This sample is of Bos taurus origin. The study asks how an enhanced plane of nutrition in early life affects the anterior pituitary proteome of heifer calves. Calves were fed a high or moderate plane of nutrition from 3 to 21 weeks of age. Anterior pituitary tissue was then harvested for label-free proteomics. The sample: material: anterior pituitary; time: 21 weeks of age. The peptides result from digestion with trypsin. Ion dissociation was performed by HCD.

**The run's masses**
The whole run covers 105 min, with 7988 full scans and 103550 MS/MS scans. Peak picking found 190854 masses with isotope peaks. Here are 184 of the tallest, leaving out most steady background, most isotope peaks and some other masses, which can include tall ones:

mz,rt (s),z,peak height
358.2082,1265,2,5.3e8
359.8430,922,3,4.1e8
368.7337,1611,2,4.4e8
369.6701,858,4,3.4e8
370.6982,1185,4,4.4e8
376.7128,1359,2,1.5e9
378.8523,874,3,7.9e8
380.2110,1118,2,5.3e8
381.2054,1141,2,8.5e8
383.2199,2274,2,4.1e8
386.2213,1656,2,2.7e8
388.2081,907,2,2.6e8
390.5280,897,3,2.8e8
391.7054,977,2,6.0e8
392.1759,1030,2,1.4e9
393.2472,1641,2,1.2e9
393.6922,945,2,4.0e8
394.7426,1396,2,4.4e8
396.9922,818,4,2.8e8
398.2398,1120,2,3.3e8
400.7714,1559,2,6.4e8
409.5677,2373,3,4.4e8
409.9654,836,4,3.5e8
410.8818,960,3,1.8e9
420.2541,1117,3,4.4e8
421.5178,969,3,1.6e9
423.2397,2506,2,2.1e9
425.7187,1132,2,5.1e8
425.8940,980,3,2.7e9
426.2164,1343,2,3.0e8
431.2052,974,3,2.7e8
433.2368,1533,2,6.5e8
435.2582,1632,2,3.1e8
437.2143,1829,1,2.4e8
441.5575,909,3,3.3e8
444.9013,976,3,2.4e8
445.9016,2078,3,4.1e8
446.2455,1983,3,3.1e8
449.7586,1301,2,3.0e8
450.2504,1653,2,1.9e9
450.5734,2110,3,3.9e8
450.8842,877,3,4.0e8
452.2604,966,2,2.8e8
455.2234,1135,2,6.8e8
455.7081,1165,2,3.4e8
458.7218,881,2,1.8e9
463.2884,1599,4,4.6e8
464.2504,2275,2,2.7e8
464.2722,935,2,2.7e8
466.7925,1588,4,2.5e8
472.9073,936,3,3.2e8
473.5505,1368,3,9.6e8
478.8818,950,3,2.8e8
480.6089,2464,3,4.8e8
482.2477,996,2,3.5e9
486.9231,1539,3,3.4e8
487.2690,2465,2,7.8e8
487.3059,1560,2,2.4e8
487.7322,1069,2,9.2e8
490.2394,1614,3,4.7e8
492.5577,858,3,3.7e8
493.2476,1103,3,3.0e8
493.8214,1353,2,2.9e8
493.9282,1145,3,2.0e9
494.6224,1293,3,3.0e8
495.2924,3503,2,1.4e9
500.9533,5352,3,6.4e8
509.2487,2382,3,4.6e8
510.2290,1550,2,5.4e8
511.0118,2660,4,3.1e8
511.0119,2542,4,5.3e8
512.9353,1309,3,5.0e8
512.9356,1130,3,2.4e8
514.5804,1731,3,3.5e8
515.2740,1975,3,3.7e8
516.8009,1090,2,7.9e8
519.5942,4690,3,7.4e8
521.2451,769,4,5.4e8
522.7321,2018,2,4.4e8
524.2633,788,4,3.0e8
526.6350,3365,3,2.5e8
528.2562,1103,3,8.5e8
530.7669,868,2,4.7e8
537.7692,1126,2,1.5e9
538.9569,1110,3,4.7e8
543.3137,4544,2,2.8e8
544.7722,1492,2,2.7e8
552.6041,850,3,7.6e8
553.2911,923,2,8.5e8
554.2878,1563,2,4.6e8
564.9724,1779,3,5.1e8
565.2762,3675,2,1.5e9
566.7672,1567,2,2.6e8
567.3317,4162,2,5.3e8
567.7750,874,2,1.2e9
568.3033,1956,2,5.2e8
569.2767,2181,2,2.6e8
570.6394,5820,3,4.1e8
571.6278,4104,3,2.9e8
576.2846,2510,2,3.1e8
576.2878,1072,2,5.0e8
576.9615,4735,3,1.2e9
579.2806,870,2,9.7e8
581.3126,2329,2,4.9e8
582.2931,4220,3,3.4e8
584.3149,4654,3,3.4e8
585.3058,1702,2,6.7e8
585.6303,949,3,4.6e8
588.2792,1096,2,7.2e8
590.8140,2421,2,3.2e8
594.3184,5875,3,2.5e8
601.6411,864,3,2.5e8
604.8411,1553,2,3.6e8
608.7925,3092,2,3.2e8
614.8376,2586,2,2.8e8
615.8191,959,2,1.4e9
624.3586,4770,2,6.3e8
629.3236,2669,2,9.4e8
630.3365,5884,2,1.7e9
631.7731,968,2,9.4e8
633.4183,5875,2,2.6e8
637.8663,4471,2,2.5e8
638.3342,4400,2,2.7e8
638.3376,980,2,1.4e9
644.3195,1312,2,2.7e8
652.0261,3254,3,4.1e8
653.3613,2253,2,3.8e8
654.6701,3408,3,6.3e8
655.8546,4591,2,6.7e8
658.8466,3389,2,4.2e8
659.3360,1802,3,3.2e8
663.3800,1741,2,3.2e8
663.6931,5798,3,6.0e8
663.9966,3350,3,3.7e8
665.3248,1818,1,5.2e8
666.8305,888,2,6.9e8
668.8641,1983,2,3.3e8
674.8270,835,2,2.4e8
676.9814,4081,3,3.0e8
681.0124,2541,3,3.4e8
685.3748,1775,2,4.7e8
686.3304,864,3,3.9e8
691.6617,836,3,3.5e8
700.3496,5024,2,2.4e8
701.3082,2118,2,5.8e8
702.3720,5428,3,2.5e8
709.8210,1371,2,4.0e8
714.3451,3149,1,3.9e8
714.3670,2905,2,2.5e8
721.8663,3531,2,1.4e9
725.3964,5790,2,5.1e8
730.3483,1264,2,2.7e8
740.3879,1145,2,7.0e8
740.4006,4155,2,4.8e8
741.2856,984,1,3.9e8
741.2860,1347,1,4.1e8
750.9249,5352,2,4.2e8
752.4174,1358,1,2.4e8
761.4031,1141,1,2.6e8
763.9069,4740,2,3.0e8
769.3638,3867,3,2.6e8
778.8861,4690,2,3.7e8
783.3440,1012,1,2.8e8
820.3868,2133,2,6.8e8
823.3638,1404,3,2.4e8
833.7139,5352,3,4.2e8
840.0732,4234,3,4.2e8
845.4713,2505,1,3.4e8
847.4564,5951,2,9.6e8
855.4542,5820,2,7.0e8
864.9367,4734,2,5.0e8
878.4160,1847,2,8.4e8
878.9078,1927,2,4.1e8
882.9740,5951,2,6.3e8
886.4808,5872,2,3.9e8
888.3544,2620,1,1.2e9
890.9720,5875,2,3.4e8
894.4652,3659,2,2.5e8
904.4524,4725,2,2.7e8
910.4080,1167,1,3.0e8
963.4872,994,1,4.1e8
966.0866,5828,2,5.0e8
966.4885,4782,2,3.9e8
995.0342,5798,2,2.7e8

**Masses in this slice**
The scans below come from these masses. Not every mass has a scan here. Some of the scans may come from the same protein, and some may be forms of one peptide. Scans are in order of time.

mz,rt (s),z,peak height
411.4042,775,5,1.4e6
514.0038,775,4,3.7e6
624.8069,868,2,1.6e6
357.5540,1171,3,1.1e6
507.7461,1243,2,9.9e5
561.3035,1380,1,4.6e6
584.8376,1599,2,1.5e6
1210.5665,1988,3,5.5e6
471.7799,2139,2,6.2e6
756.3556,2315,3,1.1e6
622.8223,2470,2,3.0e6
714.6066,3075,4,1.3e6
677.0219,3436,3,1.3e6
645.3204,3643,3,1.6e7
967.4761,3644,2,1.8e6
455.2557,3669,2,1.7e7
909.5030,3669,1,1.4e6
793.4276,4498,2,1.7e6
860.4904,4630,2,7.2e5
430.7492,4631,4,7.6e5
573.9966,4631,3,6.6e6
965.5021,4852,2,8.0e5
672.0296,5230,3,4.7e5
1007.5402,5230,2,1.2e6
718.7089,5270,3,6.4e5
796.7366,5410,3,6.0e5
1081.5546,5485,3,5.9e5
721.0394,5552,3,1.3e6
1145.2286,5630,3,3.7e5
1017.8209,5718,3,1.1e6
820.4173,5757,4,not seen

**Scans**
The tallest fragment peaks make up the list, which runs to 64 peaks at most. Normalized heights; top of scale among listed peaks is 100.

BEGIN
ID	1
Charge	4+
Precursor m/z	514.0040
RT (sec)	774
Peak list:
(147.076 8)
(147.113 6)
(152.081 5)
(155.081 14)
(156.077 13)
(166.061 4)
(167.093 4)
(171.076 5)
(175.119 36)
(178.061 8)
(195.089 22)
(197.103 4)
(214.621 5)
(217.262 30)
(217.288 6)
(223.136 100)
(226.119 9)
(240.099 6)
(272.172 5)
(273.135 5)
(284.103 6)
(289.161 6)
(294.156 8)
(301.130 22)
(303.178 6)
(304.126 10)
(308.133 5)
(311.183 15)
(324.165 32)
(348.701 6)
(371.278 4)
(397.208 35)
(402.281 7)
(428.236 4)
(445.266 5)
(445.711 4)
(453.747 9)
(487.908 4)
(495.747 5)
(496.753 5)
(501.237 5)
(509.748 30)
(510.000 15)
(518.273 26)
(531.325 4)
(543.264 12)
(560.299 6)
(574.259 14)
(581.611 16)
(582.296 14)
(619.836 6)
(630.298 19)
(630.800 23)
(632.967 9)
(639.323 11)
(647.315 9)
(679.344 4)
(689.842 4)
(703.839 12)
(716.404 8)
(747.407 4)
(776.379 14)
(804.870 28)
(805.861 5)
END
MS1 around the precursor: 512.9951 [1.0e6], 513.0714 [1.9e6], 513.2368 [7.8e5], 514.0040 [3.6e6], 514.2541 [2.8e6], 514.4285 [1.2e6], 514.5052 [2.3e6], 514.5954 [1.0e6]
Annotated peaks:
ion	m/z
y(1)	175.119
y(3)	445.266
y(3) 2+	223.136
y(4)	560.299
y(5)	647.315
y(5) 2+	324.165
y(6)	776.379
y(7) 2+	445.711
y(9) 2+	574.259
y(10) 2+	630.800
y(15) 3+	581.611
b(2)	155.081
b(3)	311.183
b(8) 2+	397.208
b(9) 2+	453.747
b(10) 2+	518.273
b(11) 2+	582.296
b(12) 2+	639.323
b(13) 2+	703.839
b(15) 2+	804.870
y(3)-NH3	428.236
y(3)-NH3 2+	214.621
y(4)-NH3	543.264
y(5)-NH3	630.298
b(3)-NH3	294.156
precursor-NH3 4+	509.748
precursor-NH3 4+ iso1	510.000
Call: GPRPGRGDIEQNESDNRR
Confidence: high
Close rivals: -

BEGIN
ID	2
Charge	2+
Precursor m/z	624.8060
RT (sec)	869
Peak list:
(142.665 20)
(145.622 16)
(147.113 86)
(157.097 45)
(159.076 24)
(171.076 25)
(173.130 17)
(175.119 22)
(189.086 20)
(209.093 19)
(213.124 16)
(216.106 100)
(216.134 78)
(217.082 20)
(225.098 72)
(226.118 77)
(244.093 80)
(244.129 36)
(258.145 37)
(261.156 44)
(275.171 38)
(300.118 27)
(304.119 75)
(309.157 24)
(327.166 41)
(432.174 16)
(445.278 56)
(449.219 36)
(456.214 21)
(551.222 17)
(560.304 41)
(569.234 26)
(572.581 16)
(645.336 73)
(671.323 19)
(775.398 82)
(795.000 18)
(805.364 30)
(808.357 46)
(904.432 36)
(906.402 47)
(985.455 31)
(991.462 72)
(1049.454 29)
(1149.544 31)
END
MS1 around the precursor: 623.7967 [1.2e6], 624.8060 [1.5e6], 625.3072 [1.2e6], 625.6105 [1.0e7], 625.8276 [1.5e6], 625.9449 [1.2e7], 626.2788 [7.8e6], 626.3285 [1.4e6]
Annotated peaks:
ion	m/z
y(1)	147.113
y(2)	275.171
y(4)	445.278
y(5)	560.304
y(7)	775.398
y(8)	904.432
y(9)	991.462
y(11)	1149.544
b(2)	157.097
b(3)	258.145
b(4)-H2O	327.166
b(5)-H2O	456.214
internal SESQ	432.174
Call: VGTSESQDGLQK
Confidence: high
Close rivals: -
Probably mixed in: HSQTDKEPM(+15.99)C(+57.02)PVGMNK (3+), giving b(2) 225.098, y(2) 261.156, y(4) 449.219, b(5) 569.234, y(6) 645.336, y(7) 805.364, y(9) 1049.454

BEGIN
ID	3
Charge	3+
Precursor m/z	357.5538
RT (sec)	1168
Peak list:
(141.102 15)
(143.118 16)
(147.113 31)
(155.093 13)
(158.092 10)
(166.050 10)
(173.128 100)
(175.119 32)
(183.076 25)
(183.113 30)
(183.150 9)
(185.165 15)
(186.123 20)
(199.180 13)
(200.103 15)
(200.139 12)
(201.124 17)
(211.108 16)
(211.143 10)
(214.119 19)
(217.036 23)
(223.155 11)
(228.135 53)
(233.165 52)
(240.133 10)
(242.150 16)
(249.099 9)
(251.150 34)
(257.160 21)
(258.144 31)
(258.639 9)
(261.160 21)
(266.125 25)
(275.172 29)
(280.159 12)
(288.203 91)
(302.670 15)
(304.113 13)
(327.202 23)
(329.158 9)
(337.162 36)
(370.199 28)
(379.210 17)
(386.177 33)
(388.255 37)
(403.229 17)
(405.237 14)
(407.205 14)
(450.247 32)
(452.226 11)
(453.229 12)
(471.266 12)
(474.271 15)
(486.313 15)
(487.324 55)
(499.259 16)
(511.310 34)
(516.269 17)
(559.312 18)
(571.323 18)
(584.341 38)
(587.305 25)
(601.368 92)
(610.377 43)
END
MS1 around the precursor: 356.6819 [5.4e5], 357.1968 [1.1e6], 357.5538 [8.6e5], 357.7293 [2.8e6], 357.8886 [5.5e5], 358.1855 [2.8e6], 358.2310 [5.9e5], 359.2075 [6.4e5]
Annotated peaks:
ion	m/z
y(1)	147.113
y(4)	511.310
y(5)	610.377
b(2)	201.124
b(2)-H2O	183.113
a(2)	173.128
Call: SIFLVAHRK
Confidence: fairly high
Close rivals: -

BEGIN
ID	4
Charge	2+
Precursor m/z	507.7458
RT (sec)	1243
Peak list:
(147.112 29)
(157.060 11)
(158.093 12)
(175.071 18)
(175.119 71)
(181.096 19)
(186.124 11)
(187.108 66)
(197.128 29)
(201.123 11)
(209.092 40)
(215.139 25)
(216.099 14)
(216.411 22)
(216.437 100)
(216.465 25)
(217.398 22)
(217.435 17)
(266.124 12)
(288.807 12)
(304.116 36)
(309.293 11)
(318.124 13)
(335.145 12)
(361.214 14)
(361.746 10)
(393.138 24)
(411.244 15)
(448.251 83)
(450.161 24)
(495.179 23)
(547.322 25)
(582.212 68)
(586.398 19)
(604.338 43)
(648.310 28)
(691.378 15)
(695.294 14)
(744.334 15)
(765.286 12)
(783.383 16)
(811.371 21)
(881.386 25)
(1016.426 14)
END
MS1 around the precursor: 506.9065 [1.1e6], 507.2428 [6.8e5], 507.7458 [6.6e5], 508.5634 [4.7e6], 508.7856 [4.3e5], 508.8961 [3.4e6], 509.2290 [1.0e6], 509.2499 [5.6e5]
Annotated peaks:
ion	m/z
y(1)	175.119
y(3)	361.214
y(4)	448.251
y(5)	547.322
y(6)	604.338
y(7)	691.378
b(2)	209.092
y(1)-NH3	158.093
b(4)-H2O	393.138
b(5)-H2O	450.161
a(2)	181.096
Call: (-17.03)-QPDSGVSSVR
Confidence: high
Close rivals: -

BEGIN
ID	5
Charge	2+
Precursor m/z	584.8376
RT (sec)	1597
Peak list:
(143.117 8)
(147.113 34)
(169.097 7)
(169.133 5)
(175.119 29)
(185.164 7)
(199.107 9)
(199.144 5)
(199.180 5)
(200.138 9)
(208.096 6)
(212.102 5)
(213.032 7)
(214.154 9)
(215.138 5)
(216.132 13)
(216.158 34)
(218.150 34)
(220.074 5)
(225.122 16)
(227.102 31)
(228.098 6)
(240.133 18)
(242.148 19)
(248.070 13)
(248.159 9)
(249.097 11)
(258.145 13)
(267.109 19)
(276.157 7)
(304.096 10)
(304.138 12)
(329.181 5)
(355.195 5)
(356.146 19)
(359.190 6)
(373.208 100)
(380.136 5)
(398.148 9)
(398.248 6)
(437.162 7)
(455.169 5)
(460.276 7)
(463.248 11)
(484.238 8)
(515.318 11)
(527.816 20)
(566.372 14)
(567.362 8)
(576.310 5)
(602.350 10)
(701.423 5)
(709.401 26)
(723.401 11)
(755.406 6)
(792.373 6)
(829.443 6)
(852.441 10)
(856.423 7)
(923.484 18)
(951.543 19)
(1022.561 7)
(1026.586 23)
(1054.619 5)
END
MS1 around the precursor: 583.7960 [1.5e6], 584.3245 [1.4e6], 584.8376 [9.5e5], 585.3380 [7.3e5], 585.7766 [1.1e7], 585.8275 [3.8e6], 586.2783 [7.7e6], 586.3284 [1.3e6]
Annotated peaks:
ion	m/z
y(1)	147.113
y(2)	218.150
y(4)	460.276
b(3)	398.248
b(6)	709.401
b(9)	1022.561
y(2)-H2O	200.138
y(3)-H2O	329.181
Call: RQIPVDLEAK
Confidence: fairly high
Close rivals: -
Probably mixed in: IQPEEKPVEVSPAVTK (3+), giving b(2) 242.148, y(2) 248.159, y(5) 515.318, y(6) 602.350, y(7) 701.423, y(10) 1026.586

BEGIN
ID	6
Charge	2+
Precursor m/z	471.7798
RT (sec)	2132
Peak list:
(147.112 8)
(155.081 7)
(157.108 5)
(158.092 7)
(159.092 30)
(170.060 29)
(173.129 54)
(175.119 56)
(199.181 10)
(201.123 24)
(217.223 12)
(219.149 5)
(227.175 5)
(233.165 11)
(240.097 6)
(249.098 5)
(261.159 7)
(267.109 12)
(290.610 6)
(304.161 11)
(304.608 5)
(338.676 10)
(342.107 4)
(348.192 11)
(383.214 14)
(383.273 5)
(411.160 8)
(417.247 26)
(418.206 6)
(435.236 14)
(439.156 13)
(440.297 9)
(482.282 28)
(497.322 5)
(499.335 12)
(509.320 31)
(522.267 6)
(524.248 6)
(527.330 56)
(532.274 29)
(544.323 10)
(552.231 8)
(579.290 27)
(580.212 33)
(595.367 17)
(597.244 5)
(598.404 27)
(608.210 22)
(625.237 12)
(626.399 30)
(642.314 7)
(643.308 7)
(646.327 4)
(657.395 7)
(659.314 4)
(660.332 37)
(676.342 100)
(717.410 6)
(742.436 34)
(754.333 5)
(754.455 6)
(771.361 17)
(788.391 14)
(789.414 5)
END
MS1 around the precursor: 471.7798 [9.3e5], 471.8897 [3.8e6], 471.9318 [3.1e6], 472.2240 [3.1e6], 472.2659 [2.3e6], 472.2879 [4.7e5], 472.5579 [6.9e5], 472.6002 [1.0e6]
Compared with scan 3, the neutral mass is about 128.09 Da lighter. The peaks in common include scan 3's b(2). Moved by the same mass: that scan's y(4) to 383.214 (y(3) here), y(5) to 482.282 (y(4) here).
Annotated peaks:
ion	m/z
y(1)	175.119
y(3)	383.214
y(4)	482.282
y(5)	595.367
y(6)	742.436
b(2)	201.123
b(3)	348.192
y(1)-H2O	157.108
y(1)-NH3	158.092
a(2)	173.129
Call: SIFLVAHR
Confidence: high
Close rivals: -
Probably mixed in: WGDEHIPGSPYR (3+), giving y(3) 435.236, y(4) 522.267, y(5) 579.290, b(5) 625.237, y(6) 676.342

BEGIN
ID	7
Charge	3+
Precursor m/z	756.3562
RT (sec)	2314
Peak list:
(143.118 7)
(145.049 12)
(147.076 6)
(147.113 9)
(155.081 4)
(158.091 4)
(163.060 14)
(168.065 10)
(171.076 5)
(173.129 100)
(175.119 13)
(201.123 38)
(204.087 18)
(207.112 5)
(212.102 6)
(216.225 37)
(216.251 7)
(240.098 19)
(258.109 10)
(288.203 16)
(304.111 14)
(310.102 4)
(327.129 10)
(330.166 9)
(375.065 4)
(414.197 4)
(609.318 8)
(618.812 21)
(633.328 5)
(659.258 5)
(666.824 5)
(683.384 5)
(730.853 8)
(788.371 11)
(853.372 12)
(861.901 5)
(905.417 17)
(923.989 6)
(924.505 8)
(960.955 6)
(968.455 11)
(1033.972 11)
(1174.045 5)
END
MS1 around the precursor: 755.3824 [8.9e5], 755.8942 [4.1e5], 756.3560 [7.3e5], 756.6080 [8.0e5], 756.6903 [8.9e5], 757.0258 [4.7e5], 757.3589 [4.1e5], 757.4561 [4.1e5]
Annotated peaks:
ion	m/z
y(1)	175.119
y(2)	288.203
y(11) 2+	609.318
y(12) 2+	666.824
y(13) 2+	730.853
y(14) 2+	788.371
y(15) 2+	861.901
y(16) 2+	905.417
y(18) 2+	1033.972
b(2)	201.123
b(3)	330.166
y(1)-NH3	158.091
a(2)	173.129
internal EQ-H2O	240.098
internal EQ	258.109
Call: SIEQSFDQDEGGNRTSVELR
Confidence: high
Close rivals: -

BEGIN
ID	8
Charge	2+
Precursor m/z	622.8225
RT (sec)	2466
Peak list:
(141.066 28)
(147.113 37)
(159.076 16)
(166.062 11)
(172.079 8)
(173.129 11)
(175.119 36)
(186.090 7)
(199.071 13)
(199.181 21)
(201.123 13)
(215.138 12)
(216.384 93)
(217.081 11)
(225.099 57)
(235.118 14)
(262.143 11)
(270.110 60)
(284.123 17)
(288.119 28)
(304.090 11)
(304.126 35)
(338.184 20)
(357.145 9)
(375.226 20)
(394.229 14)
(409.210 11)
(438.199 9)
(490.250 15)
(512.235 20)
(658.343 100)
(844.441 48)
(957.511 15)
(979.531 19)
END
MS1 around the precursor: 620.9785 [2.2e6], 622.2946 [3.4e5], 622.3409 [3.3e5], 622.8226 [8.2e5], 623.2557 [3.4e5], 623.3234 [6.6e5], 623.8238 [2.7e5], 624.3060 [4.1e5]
Annotated peaks:
ion	m/z
y(1)	147.113
y(2)	262.143
y(3)	375.226
y(4)	490.250
y(6)	658.343
y(8)	844.441
y(9)	957.511
b(2)	159.076
b(3)	288.119
b(2)-H2O	141.066
b(3)-H2O	270.110
internal IS-CO	173.129
internal SE-H2O	199.071
internal IS	201.123
internal SE	217.081
internal PAD	284.123
internal PADLD	512.235
Call: ASEISVPADLDK
Confidence: high
Close rivals: -

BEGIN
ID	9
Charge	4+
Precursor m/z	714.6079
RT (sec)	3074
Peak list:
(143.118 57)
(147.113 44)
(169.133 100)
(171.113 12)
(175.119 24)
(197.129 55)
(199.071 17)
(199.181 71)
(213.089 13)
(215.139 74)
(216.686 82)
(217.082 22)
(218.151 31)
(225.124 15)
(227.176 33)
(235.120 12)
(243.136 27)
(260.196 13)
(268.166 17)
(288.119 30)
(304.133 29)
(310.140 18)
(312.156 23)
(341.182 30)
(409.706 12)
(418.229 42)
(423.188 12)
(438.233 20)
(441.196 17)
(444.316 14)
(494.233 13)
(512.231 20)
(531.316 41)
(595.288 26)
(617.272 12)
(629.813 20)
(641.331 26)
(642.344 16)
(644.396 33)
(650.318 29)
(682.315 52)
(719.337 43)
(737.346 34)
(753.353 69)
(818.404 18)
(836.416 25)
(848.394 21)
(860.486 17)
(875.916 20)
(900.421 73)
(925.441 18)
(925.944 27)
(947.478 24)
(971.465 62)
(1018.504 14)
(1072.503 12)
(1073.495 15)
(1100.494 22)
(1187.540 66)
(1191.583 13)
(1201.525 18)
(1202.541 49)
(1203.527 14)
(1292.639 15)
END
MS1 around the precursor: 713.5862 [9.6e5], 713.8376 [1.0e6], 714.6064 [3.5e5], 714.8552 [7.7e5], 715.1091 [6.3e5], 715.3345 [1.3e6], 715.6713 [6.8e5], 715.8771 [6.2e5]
Annotated peaks:
ion	m/z
y(1)	147.113
y(2)	218.151
y(4)	418.229
y(5)	531.316
y(6)	644.396
y(8)	860.486
y(11)	1191.583
y(12)	1292.639
y(16) 2+	875.916
y(17) 2+	925.441
y(18) 3+	650.318
y(19) 2+	1018.504
b(2)	171.113
b(3)	268.166
a(2)	143.118
internal PPD	310.140
internal PVGS	341.182
internal PVGSP	438.233
y(17) 2+ iso1	925.944
Call: GLPVGSPPDSVVSPHHTSEDSELIAEAK
Confidence: high
Close rivals: -
Probably mixed in: EISEAFASTGFDR (2+), giving y(1) 175.119, b(2) 243.136, y(4) 494.233, y(5) 595.288, y(6) 682.315, y(7) 753.353, y(8) 900.421, y(9) 971.465, y(11) 1187.540

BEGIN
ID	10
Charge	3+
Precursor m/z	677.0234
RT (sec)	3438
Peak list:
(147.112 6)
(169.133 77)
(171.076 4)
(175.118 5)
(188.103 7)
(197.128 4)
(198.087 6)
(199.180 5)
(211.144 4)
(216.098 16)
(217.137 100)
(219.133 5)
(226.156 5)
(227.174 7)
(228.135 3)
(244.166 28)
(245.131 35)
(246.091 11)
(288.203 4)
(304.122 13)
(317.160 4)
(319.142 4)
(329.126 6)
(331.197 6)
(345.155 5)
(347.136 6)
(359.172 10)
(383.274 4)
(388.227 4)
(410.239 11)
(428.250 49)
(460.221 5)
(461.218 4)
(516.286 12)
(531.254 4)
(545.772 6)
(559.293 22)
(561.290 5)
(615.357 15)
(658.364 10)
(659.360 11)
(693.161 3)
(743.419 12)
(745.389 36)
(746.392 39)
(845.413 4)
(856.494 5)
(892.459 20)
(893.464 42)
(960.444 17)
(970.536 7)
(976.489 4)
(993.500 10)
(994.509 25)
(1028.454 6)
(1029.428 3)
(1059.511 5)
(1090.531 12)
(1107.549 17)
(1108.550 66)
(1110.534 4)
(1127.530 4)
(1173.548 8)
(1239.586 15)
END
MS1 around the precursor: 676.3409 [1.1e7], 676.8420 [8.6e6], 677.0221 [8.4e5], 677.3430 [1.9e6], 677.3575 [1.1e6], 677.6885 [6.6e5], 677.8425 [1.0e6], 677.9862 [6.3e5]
Annotated peaks:
ion	m/z
y(1)	175.118
y(3)	388.227
y(4)	516.286
y(5)	615.357
y(6)	743.419
y(7)	856.494
y(8)	970.536
b(3)	383.274
b(7)	845.413
b(8)	960.444
b(9)	1059.511
b(10)	1173.548
Call: RLLSEMDDVNLQVQNVR
Confidence: fairly high
Close rivals: -
Probably mixed in: IMNTFSVMPSPK (2+), giving y(1) 147.112, y(2) 244.166, b(2) 245.131, y(3) 331.197, b(3) 359.172, y(4) 428.250, b(4) 460.221, y(7) 745.389, y(8) 892.459, y(9) 993.500, y(10) 1107.549

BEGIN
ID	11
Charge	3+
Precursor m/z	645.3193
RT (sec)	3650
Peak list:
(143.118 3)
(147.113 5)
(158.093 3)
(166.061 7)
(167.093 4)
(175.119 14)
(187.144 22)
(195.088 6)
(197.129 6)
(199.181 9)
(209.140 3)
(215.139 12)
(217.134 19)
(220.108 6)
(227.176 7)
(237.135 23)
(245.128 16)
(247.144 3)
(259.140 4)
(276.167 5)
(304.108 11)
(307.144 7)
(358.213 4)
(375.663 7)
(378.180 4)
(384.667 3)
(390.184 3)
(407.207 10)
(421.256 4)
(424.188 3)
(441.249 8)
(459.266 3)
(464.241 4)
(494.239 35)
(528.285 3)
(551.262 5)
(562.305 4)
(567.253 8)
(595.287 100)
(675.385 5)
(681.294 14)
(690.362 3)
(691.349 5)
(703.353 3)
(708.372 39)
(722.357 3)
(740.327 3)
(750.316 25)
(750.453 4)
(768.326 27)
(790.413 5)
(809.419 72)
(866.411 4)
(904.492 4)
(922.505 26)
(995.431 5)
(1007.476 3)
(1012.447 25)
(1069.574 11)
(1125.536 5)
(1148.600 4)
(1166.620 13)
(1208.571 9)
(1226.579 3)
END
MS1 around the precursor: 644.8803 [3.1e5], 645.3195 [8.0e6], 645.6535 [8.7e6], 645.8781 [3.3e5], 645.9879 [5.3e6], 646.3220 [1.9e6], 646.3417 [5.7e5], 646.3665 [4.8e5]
Annotated peaks:
ion	m/z
y(1)	175.119
y(2)	276.167
y(3)	407.207
y(4)	494.239
y(5)	595.287
y(6)	708.372
y(7)	809.419
y(8)	922.505
y(9)	1069.574
y(10)	1166.620
b(2)	237.135
b(5)	567.253
b(6)	681.294
b(7)	768.326
b(7) 2+	384.667
b(9)	1012.447
b(10)	1125.536
b(11)	1226.579
y(1)-NH3	158.093
y(2)-NH3	259.140
y(3)-NH3	390.184
y(6)-H2O	690.362
y(6)-NH3	691.349
y(8)-H2O	904.492
b(7)-H2O	750.316
b(7)-H2O 2+	375.663
b(8)-H2O 2+	424.188
b(9)-NH3	995.431
b(11)-H2O	1208.571
a(2)	209.140
a(7)	740.327
internal LT-CO	187.144
internal LT-H2O	197.129
internal LT	215.139
internal PF-CO	217.134
internal PF	245.128
internal PFL	358.213
Call: VHSENNSPFLTITSMTR
Confidence: high
Close rivals: -

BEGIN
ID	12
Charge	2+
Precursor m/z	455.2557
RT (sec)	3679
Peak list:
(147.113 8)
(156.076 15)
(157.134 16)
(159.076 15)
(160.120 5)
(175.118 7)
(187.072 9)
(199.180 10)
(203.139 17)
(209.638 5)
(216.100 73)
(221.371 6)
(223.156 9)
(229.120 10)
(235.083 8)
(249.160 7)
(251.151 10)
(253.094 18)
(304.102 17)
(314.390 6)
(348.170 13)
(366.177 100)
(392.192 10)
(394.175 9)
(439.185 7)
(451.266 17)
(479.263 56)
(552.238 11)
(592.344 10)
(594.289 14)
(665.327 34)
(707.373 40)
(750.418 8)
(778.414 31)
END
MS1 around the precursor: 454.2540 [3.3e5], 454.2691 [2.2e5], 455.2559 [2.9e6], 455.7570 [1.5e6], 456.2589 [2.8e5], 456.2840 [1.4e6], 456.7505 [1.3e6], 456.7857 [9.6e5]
Annotated peaks:
ion	m/z
y(2)	203.139
b(2)	229.120
b(3)	366.177
b(4)	479.263
b(5)	592.344
b(6)	707.373
b(7)	778.414
b(3)-H2O	348.170
a(4)	451.266
a(7)	750.418
internal DA-CO	159.076
internal DA	187.072
internal HI-CO	223.156
internal HI	251.151
internal DH	253.094
Call: IDHILDAL
Confidence: high
Close rivals: -

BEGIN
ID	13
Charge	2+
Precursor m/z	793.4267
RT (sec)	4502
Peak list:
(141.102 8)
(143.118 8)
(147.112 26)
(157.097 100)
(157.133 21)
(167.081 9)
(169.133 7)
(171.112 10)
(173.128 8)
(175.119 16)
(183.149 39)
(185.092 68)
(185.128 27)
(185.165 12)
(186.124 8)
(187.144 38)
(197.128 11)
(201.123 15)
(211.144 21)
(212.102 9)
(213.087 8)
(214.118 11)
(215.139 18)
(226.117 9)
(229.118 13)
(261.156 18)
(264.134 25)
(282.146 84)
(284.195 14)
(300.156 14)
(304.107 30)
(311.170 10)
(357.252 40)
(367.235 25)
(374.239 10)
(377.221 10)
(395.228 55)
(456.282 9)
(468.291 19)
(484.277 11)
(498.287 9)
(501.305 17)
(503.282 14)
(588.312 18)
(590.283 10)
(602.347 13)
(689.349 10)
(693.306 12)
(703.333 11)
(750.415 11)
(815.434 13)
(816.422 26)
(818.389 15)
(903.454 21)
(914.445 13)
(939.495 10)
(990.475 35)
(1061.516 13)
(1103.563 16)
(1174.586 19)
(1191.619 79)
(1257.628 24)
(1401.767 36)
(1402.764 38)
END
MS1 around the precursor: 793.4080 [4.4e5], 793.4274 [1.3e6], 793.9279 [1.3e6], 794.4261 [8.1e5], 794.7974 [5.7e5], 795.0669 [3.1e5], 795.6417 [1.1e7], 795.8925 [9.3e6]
Annotated peaks:
ion	m/z
y(1)	147.112
y(2)	261.156
y(3)	374.239
y(4)	503.282
y(5)	602.347
y(10)	1191.619
y(12)	1401.767
b(2)	185.092
b(3)	282.146
b(4)	395.228
y(10)-NH3	1174.586
b(2)-H2O	167.081
b(3)-H2O	264.134
b(4)-H2O	377.221
a(2)	157.097
a(4)	367.235
internal PL-CO	183.149
internal VE-CO	201.123
internal PL	211.144
internal VE	229.118
internal PTDYL	590.283
internal PTDYLV	689.349
y(12) iso1	1402.764
Call: SPPLPTDYLVEINK
Confidence: high
Close rivals: -
Probably mixed in: LAVEALSSLDGDLAGR (2+), giving y(1) 175.119, b(2) 185.128, b(3) 284.195, b(5) 484.277, y(6) 588.312, y(7) 703.333, y(8) 816.422, y(9) 903.454, y(11) 1103.563

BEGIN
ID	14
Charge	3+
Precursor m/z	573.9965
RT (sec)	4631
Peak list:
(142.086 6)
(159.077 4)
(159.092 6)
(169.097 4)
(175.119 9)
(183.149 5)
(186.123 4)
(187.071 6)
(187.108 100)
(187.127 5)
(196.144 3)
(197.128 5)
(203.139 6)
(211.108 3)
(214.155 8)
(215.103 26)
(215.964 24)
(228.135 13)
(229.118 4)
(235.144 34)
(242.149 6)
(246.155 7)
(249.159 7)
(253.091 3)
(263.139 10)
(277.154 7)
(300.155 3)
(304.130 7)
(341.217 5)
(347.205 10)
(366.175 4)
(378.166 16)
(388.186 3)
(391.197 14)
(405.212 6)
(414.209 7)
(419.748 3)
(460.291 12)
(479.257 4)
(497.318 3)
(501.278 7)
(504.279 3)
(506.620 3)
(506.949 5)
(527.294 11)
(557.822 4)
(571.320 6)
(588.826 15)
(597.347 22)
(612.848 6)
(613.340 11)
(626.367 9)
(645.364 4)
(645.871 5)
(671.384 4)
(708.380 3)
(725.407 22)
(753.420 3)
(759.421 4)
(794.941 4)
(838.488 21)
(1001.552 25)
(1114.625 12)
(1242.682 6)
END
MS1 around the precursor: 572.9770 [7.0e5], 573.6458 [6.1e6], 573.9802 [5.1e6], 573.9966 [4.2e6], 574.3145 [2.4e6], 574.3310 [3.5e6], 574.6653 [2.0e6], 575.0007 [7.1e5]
Annotated peaks:
ion	m/z
y(2)	203.139
y(11) 2+	597.347
b(3)	414.209
b(4)	527.294
b(5)	626.367
b(10) 2+	588.826
b(11) 2+	645.364
b(13) 2+	759.421
b(14) 2+	794.941
y(3)-H2O	300.155
b(11) 2+ iso1	645.871
Call: RQELVGKIDHILDAL
Confidence: fairly high
Close rivals: -

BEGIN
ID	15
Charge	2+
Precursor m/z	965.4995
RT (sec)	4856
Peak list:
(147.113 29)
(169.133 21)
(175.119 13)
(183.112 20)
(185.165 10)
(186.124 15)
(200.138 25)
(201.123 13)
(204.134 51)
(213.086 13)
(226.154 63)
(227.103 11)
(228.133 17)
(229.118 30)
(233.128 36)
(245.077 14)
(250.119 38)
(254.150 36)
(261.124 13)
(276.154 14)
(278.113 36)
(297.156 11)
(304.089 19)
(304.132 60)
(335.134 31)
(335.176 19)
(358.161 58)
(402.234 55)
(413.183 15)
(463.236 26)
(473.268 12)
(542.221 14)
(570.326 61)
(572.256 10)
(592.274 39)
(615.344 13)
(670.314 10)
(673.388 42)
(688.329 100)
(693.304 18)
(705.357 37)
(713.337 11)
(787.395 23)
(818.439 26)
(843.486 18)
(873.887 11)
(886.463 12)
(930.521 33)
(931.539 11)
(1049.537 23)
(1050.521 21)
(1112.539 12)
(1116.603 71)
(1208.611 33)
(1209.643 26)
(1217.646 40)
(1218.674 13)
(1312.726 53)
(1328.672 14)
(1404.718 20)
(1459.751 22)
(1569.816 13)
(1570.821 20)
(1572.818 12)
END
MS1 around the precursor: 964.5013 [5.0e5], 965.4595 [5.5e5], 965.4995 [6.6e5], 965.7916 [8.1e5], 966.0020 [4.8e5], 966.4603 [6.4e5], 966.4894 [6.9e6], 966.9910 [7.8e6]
Annotated peaks:
ion	m/z
y(1)	147.113
y(2)	204.134
y(3)	335.176
y(4)	463.236
y(5)	592.274
y(6)	705.357
y(7)	818.439
y(8)	931.539
y(10)	1116.603
y(11)	1217.646
y(13)	1459.751
y(14)	1572.818
b(2)	229.118
b(3)	358.161
b(6)	713.337
b(10)	1112.539
y(2)-H2O	186.124
y(6)-NH3	688.329
y(12)-NH3	1328.672
b(11)-NH3	1208.611
a(2)	201.123
Call: LDELNQTGQILLEQMGK
Confidence: high
Close rivals: -
Probably mixed in: ETEPYPVWSGLPSLQTK (2+), giving y(6) 673.388, y(8) 843.486, y(9) 930.521, y(12) 1312.726

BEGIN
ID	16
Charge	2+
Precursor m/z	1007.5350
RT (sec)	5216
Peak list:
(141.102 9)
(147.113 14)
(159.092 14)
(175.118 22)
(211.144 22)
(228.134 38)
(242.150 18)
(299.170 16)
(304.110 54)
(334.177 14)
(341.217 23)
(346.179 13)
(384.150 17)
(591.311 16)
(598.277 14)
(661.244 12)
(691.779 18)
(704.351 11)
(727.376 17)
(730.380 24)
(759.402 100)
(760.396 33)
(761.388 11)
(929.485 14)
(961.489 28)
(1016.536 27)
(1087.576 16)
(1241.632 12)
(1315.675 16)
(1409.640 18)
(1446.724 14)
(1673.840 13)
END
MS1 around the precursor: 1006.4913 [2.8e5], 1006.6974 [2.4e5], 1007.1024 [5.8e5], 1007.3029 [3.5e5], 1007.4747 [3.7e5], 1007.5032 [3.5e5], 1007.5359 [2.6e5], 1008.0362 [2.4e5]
Annotated peaks:
ion	m/z
y(1)	147.113
y(5)	591.311
y(7)	759.402
y(10)	1016.536
y(11)	1087.576
y(13)	1315.675
y(14)	1446.724
y(16)	1673.840
b(2)	228.134
b(3)	341.217
internal IP	211.144
internal QL	242.150
Call: VQLNLMDLASGIPATQSQK
Confidence: high
Close rivals: -

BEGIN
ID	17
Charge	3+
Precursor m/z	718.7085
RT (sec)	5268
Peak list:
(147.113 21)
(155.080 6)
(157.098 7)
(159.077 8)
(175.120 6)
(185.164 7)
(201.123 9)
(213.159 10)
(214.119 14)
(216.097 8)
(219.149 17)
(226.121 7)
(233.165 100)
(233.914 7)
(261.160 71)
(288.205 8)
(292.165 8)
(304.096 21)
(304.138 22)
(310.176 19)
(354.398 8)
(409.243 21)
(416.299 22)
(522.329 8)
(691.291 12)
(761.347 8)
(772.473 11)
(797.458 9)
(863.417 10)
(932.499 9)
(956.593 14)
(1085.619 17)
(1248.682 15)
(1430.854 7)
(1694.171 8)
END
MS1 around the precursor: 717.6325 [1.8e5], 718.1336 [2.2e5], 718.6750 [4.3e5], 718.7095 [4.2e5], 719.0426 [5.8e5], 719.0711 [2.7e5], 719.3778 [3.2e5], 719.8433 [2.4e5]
Annotated peaks:
ion	m/z
y(1)	147.113
y(2)	310.176
y(3)	409.243
y(4)	522.329
y(6)	772.473
y(8)	956.593
b(2)	261.160
y(2)-H2O	292.165
a(2)	233.165
internal IV-CO	185.164
internal IV	213.159
internal VN	214.119
internal NT	216.097
Call: IFVNTDDTYEALHLIVYK
Confidence: high
Close rivals: -

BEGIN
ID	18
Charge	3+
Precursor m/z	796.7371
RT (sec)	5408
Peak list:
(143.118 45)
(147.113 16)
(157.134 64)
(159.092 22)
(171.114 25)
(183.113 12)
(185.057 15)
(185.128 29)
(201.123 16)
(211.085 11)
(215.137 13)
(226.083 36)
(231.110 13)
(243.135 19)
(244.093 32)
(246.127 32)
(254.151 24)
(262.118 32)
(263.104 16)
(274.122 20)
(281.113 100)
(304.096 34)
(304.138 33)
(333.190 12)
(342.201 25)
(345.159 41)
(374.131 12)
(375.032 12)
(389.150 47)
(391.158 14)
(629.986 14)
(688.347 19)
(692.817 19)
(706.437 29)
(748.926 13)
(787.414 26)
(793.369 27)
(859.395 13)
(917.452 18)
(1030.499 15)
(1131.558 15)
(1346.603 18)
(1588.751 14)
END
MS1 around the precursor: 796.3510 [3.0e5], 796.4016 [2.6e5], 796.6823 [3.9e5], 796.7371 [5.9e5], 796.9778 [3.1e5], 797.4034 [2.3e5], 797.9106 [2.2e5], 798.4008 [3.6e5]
Annotated peaks:
ion	m/z
y(1)	147.113
y(5)	688.347
y(6)	787.414
y(8)	1030.499
y(9)	1131.558
y(13)	1588.751
b(2)	185.128
b(3)	345.159
a(2)	157.134
internal LDL	342.201
internal C(+57.02)LD	389.150
Call: ALC(+57.02)LDLLELNTTNEVFEQHK at M+1
Confidence: fairly high
Close rivals: -

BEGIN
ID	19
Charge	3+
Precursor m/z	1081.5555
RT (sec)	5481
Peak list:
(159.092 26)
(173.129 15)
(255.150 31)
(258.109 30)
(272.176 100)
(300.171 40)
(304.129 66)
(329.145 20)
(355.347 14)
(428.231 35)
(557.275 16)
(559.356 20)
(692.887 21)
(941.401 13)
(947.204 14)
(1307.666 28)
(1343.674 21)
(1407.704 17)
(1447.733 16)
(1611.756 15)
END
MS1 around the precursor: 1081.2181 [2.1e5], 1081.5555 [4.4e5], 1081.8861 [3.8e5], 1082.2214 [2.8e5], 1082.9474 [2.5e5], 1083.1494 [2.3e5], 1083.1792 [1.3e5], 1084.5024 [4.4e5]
Annotated peaks:
ion	m/z
y(5)	559.356
y(24) 2+	1307.666
y(26) 2+	1407.704
b(2)	300.171
b(3)	428.231
b(4)	557.275
a(2)	272.176
internal QE	258.109
internal QEA	329.145
imm W	159.092
Call: WIQEAETTVNVLADASQRENALQDTVLAR at M+1
Confidence: low
Close rivals: -

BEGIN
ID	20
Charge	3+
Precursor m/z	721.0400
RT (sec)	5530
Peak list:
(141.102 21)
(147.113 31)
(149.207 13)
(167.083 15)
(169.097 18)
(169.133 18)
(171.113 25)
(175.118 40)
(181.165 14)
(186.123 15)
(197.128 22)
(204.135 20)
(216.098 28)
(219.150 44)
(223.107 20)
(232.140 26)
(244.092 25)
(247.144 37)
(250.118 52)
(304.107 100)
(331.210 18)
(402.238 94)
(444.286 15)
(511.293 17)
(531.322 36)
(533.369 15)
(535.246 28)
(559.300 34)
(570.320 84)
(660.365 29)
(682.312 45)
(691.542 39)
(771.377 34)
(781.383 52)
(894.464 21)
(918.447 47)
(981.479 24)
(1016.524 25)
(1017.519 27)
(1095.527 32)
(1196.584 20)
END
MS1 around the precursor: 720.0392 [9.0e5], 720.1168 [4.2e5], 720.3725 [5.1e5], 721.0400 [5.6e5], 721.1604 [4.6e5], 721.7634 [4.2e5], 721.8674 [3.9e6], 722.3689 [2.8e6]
Annotated peaks:
ion	m/z
y(1)	175.118
y(2)	232.140
y(3)	331.210
y(4)	444.286
y(5)	531.322
y(6)	660.365
y(9)	1016.524
b(5)	559.300
b(7)	771.377
b(8)	918.447
b(9)	1017.519
Call: SRPFAPDFVQQDLESLVGR
Confidence: high
Close rivals: -
Probably mixed in: VFTNSLVFGTSDR (2+), giving b(2) 247.144, y(5) 535.246, y(6) 682.312, y(7) 781.383, y(8) 894.464, y(11) 1196.584

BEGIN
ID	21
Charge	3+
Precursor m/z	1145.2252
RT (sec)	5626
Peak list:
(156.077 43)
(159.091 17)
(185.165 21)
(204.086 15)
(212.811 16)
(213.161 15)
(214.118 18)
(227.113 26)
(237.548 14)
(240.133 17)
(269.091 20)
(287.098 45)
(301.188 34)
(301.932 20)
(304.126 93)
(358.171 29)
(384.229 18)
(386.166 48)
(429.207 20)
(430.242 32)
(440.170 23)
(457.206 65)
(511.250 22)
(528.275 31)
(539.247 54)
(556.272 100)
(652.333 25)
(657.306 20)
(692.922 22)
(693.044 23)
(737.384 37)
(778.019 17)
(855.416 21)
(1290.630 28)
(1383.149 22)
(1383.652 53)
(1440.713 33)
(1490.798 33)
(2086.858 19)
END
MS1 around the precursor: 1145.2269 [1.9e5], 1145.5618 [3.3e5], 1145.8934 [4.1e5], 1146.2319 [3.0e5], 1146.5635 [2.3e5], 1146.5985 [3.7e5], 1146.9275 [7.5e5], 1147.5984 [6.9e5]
Annotated peaks:
ion	m/z
y(1)	156.077
y(2)	227.113
y(7)	737.384
y(14)	1490.798
y(26) 2+	1383.149
b(3)	287.098
b(4)	386.166
b(5)	457.206
b(6)	556.272
b(9)	855.416
b(3)-H2O	269.091
b(5)-NH3	440.170
b(6)-NH3	539.247
b(7)-NH3	652.333
a(4)	358.171
a(5)	429.207
a(6)	528.275
internal VI-CO	185.165
internal VI	213.161
internal NV	214.118
y(26) 2+ iso1	1383.652
Call: GDNVAVIGEIDEETDSALDLGNIRAEPLNSVAH
Confidence: fairly high
Close rivals: -

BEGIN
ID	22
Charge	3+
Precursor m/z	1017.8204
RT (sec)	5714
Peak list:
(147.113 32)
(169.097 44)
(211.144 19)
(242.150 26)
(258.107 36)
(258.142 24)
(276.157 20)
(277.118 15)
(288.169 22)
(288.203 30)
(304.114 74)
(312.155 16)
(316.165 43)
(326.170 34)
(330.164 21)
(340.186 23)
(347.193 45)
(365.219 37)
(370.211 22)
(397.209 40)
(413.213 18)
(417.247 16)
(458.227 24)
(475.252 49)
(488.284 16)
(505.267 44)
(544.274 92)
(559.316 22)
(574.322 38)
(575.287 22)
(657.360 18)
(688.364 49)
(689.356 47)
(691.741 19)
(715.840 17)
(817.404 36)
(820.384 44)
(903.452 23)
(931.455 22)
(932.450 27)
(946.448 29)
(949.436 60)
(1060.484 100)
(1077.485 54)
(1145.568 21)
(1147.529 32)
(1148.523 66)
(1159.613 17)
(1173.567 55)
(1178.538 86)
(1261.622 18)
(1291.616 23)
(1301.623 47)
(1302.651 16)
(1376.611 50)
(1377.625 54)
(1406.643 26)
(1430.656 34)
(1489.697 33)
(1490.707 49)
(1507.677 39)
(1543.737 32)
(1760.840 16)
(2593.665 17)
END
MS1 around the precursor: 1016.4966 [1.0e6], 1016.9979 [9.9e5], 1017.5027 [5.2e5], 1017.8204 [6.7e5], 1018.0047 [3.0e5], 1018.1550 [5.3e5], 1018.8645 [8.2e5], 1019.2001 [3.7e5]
Annotated peaks:
ion	m/z
y(1)	147.113
y(2)	276.157
y(3)	347.193
y(4)	475.252
y(5)	574.322
y(6)	689.356
y(7)	820.384
y(8)	949.436
y(9)	1077.485
y(10)	1178.538
y(11)	1291.616
y(12)	1406.643
y(13)	1507.677
b(5)	575.287
b(6)	688.364
b(7)	817.404
b(8)	946.448
b(9)	1060.484
b(10)	1173.567
b(11)	1301.623
b(12)	1430.656
b(12) 2+	715.840
b(13)	1543.737
y(2)-H2O	258.142
y(3)-NH3	330.164
y(4)-NH3	458.227
y(13)-H2O	1489.697
internal LQ	242.150
internal QE	258.107
y(13)-H2O iso1	1490.707
Call: RSTTELEENLQELTDLTQEMDVQAEK at M+1
Confidence: high
Close rivals: -

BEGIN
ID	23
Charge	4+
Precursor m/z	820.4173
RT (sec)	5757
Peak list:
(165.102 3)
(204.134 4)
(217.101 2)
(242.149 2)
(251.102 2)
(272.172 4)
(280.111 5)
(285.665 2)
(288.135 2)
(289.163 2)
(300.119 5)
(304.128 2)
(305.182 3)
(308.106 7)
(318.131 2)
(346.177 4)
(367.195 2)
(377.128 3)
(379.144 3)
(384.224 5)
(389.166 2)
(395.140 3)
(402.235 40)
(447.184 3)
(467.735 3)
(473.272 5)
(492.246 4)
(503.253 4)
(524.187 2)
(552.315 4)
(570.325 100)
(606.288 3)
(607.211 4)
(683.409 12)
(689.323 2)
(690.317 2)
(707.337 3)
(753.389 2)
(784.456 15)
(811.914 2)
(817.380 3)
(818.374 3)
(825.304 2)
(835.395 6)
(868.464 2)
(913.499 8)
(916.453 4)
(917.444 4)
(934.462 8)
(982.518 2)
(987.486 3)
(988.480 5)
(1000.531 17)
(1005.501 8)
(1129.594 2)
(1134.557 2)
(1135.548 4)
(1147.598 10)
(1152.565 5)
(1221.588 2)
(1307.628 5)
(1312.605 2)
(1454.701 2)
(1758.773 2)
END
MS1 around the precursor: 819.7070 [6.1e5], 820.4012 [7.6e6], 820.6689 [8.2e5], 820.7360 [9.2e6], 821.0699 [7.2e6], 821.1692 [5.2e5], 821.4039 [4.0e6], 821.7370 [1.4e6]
Annotated peaks:
ion	m/z
y(2)	289.163
y(14) 2+	811.914
y(15) 2+	868.464
b(3)	318.131
b(4)	389.166
y(10)-NH3	1147.598
y(21)-H2O 2+	1152.565
b(3)-H2O	300.119
b(14)-H2O	1454.701
Call: STEALPEKTEAVSEALESLESVLRHPADNR
Confidence: low
Close rivals: -
Probably mixed in: YSIQNTQVAFC(+57.02)FSETIPAPTGK (3+), giving y(2) 204.134, b(2) 251.102, y(3) 305.182, y(4) 402.235, y(5) 473.272, b(4) 492.246, y(6) 570.325, b(5) 606.288, y(7) 683.409, b(6) 707.337, y(8) 784.456, b(7) 835.395, y(9) 913.499, b(8) 934.462, y(10) 1000.531, b(9) 1005.501, y(12) 1307.628, b(11) 1312.605

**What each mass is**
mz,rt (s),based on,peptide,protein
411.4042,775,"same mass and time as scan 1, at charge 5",GPRPGRGDIEQNESDNRR,G3BP2
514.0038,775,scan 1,GPRPGRGDIEQNESDNRR,G3BP2
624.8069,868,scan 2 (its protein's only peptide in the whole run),VGTSESQDGLQK,VMA22 (rests on one peptide)
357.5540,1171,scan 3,SIFLVAHRK,SPCS2
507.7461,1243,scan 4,(-17.03)-QPDSGVSSVR,RPN1
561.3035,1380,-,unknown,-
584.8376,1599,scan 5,RQIPVDLEAK,UTRN
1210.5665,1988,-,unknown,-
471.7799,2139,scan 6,SIFLVAHR,SPCS2
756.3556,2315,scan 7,SIEQSFDQDEGGNRTSVELR,STX2
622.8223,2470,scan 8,ASEISVPADLDK,UTRN
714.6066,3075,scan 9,GLPVGSPPDSVVSPHHTSEDSELIAEAK,UTRN
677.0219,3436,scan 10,RLLSEMDDVNLQVQNVR,UTRN
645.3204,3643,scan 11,VHSENNSPFLTITSMTR,RPN1
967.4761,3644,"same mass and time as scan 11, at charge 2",VHSENNSPFLTITSMTR,RPN1
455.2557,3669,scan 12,IDHILDAL,RPN1
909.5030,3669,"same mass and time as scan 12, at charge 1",IDHILDAL,RPN1
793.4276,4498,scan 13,SPPLPTDYLVEINK,UTRN
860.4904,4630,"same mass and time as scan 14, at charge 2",RQELVGKIDHILDAL,RPN1
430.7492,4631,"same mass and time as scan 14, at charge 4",RQELVGKIDHILDAL,RPN1
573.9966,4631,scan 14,RQELVGKIDHILDAL,RPN1
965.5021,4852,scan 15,LDELNQTGQILLEQMGK,UTRN
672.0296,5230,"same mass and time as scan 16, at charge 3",VQLNLMDLASGIPATQSQK,LAMB3
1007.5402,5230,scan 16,VQLNLMDLASGIPATQSQK,LAMB3
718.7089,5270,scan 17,IFVNTDDTYEALHLIVYK,CCZ1
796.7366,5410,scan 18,ALC(+57.02)LDLLELNTTNEVFEQHK at M+1,UTRN
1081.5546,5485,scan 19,WIQEAETTVNVLADASQRENALQDTVLAR at M+1 (uncertain),"UTRN, if the peptide is right"
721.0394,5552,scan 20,SRPFAPDFVQQDLESLVGR,UTRN
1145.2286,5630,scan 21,GDNVAVIGEIDEETDSALDLGNIRAEPLNSVAH,LSM8
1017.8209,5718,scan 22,RSTTELEENLQELTDLTQEMDVQAEK at M+1,UTRN
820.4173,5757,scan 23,STEALPEKTEAVSEALESLESVLRHPADNR (uncertain),"UTRN, if the peptide is right"

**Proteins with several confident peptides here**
- Scans 3 and 6: 2 peptides of Signal peptidase complex subunit 2 (SPCS2, E1BEI2). These scans cover residues 138-146 of its 226 residues.
- Scans 4, 11, 12 and 14: 4 peptides of Dolichyl-diphosphooligosaccharide--protein glycosyltransferase subunit 1 (RPN1, A0AAA9TFB6). These scans cover residues 311-327, 364-373 and 688-702 of its 702 residues.
- Scans 5, 8, 9, 10, 13, 15, 18, 20 and 22: 9 peptides of Utrophin (UTRN, A0AAA9TJR2). These scans cover residues 685-694, 750-766, 872-890, 1697-1713, 1870-1883, 2115-2140, 2227-2238, 2880-2899 and 3297-3324 of its 3439 residues. Scans 19 and 23 may belong here too.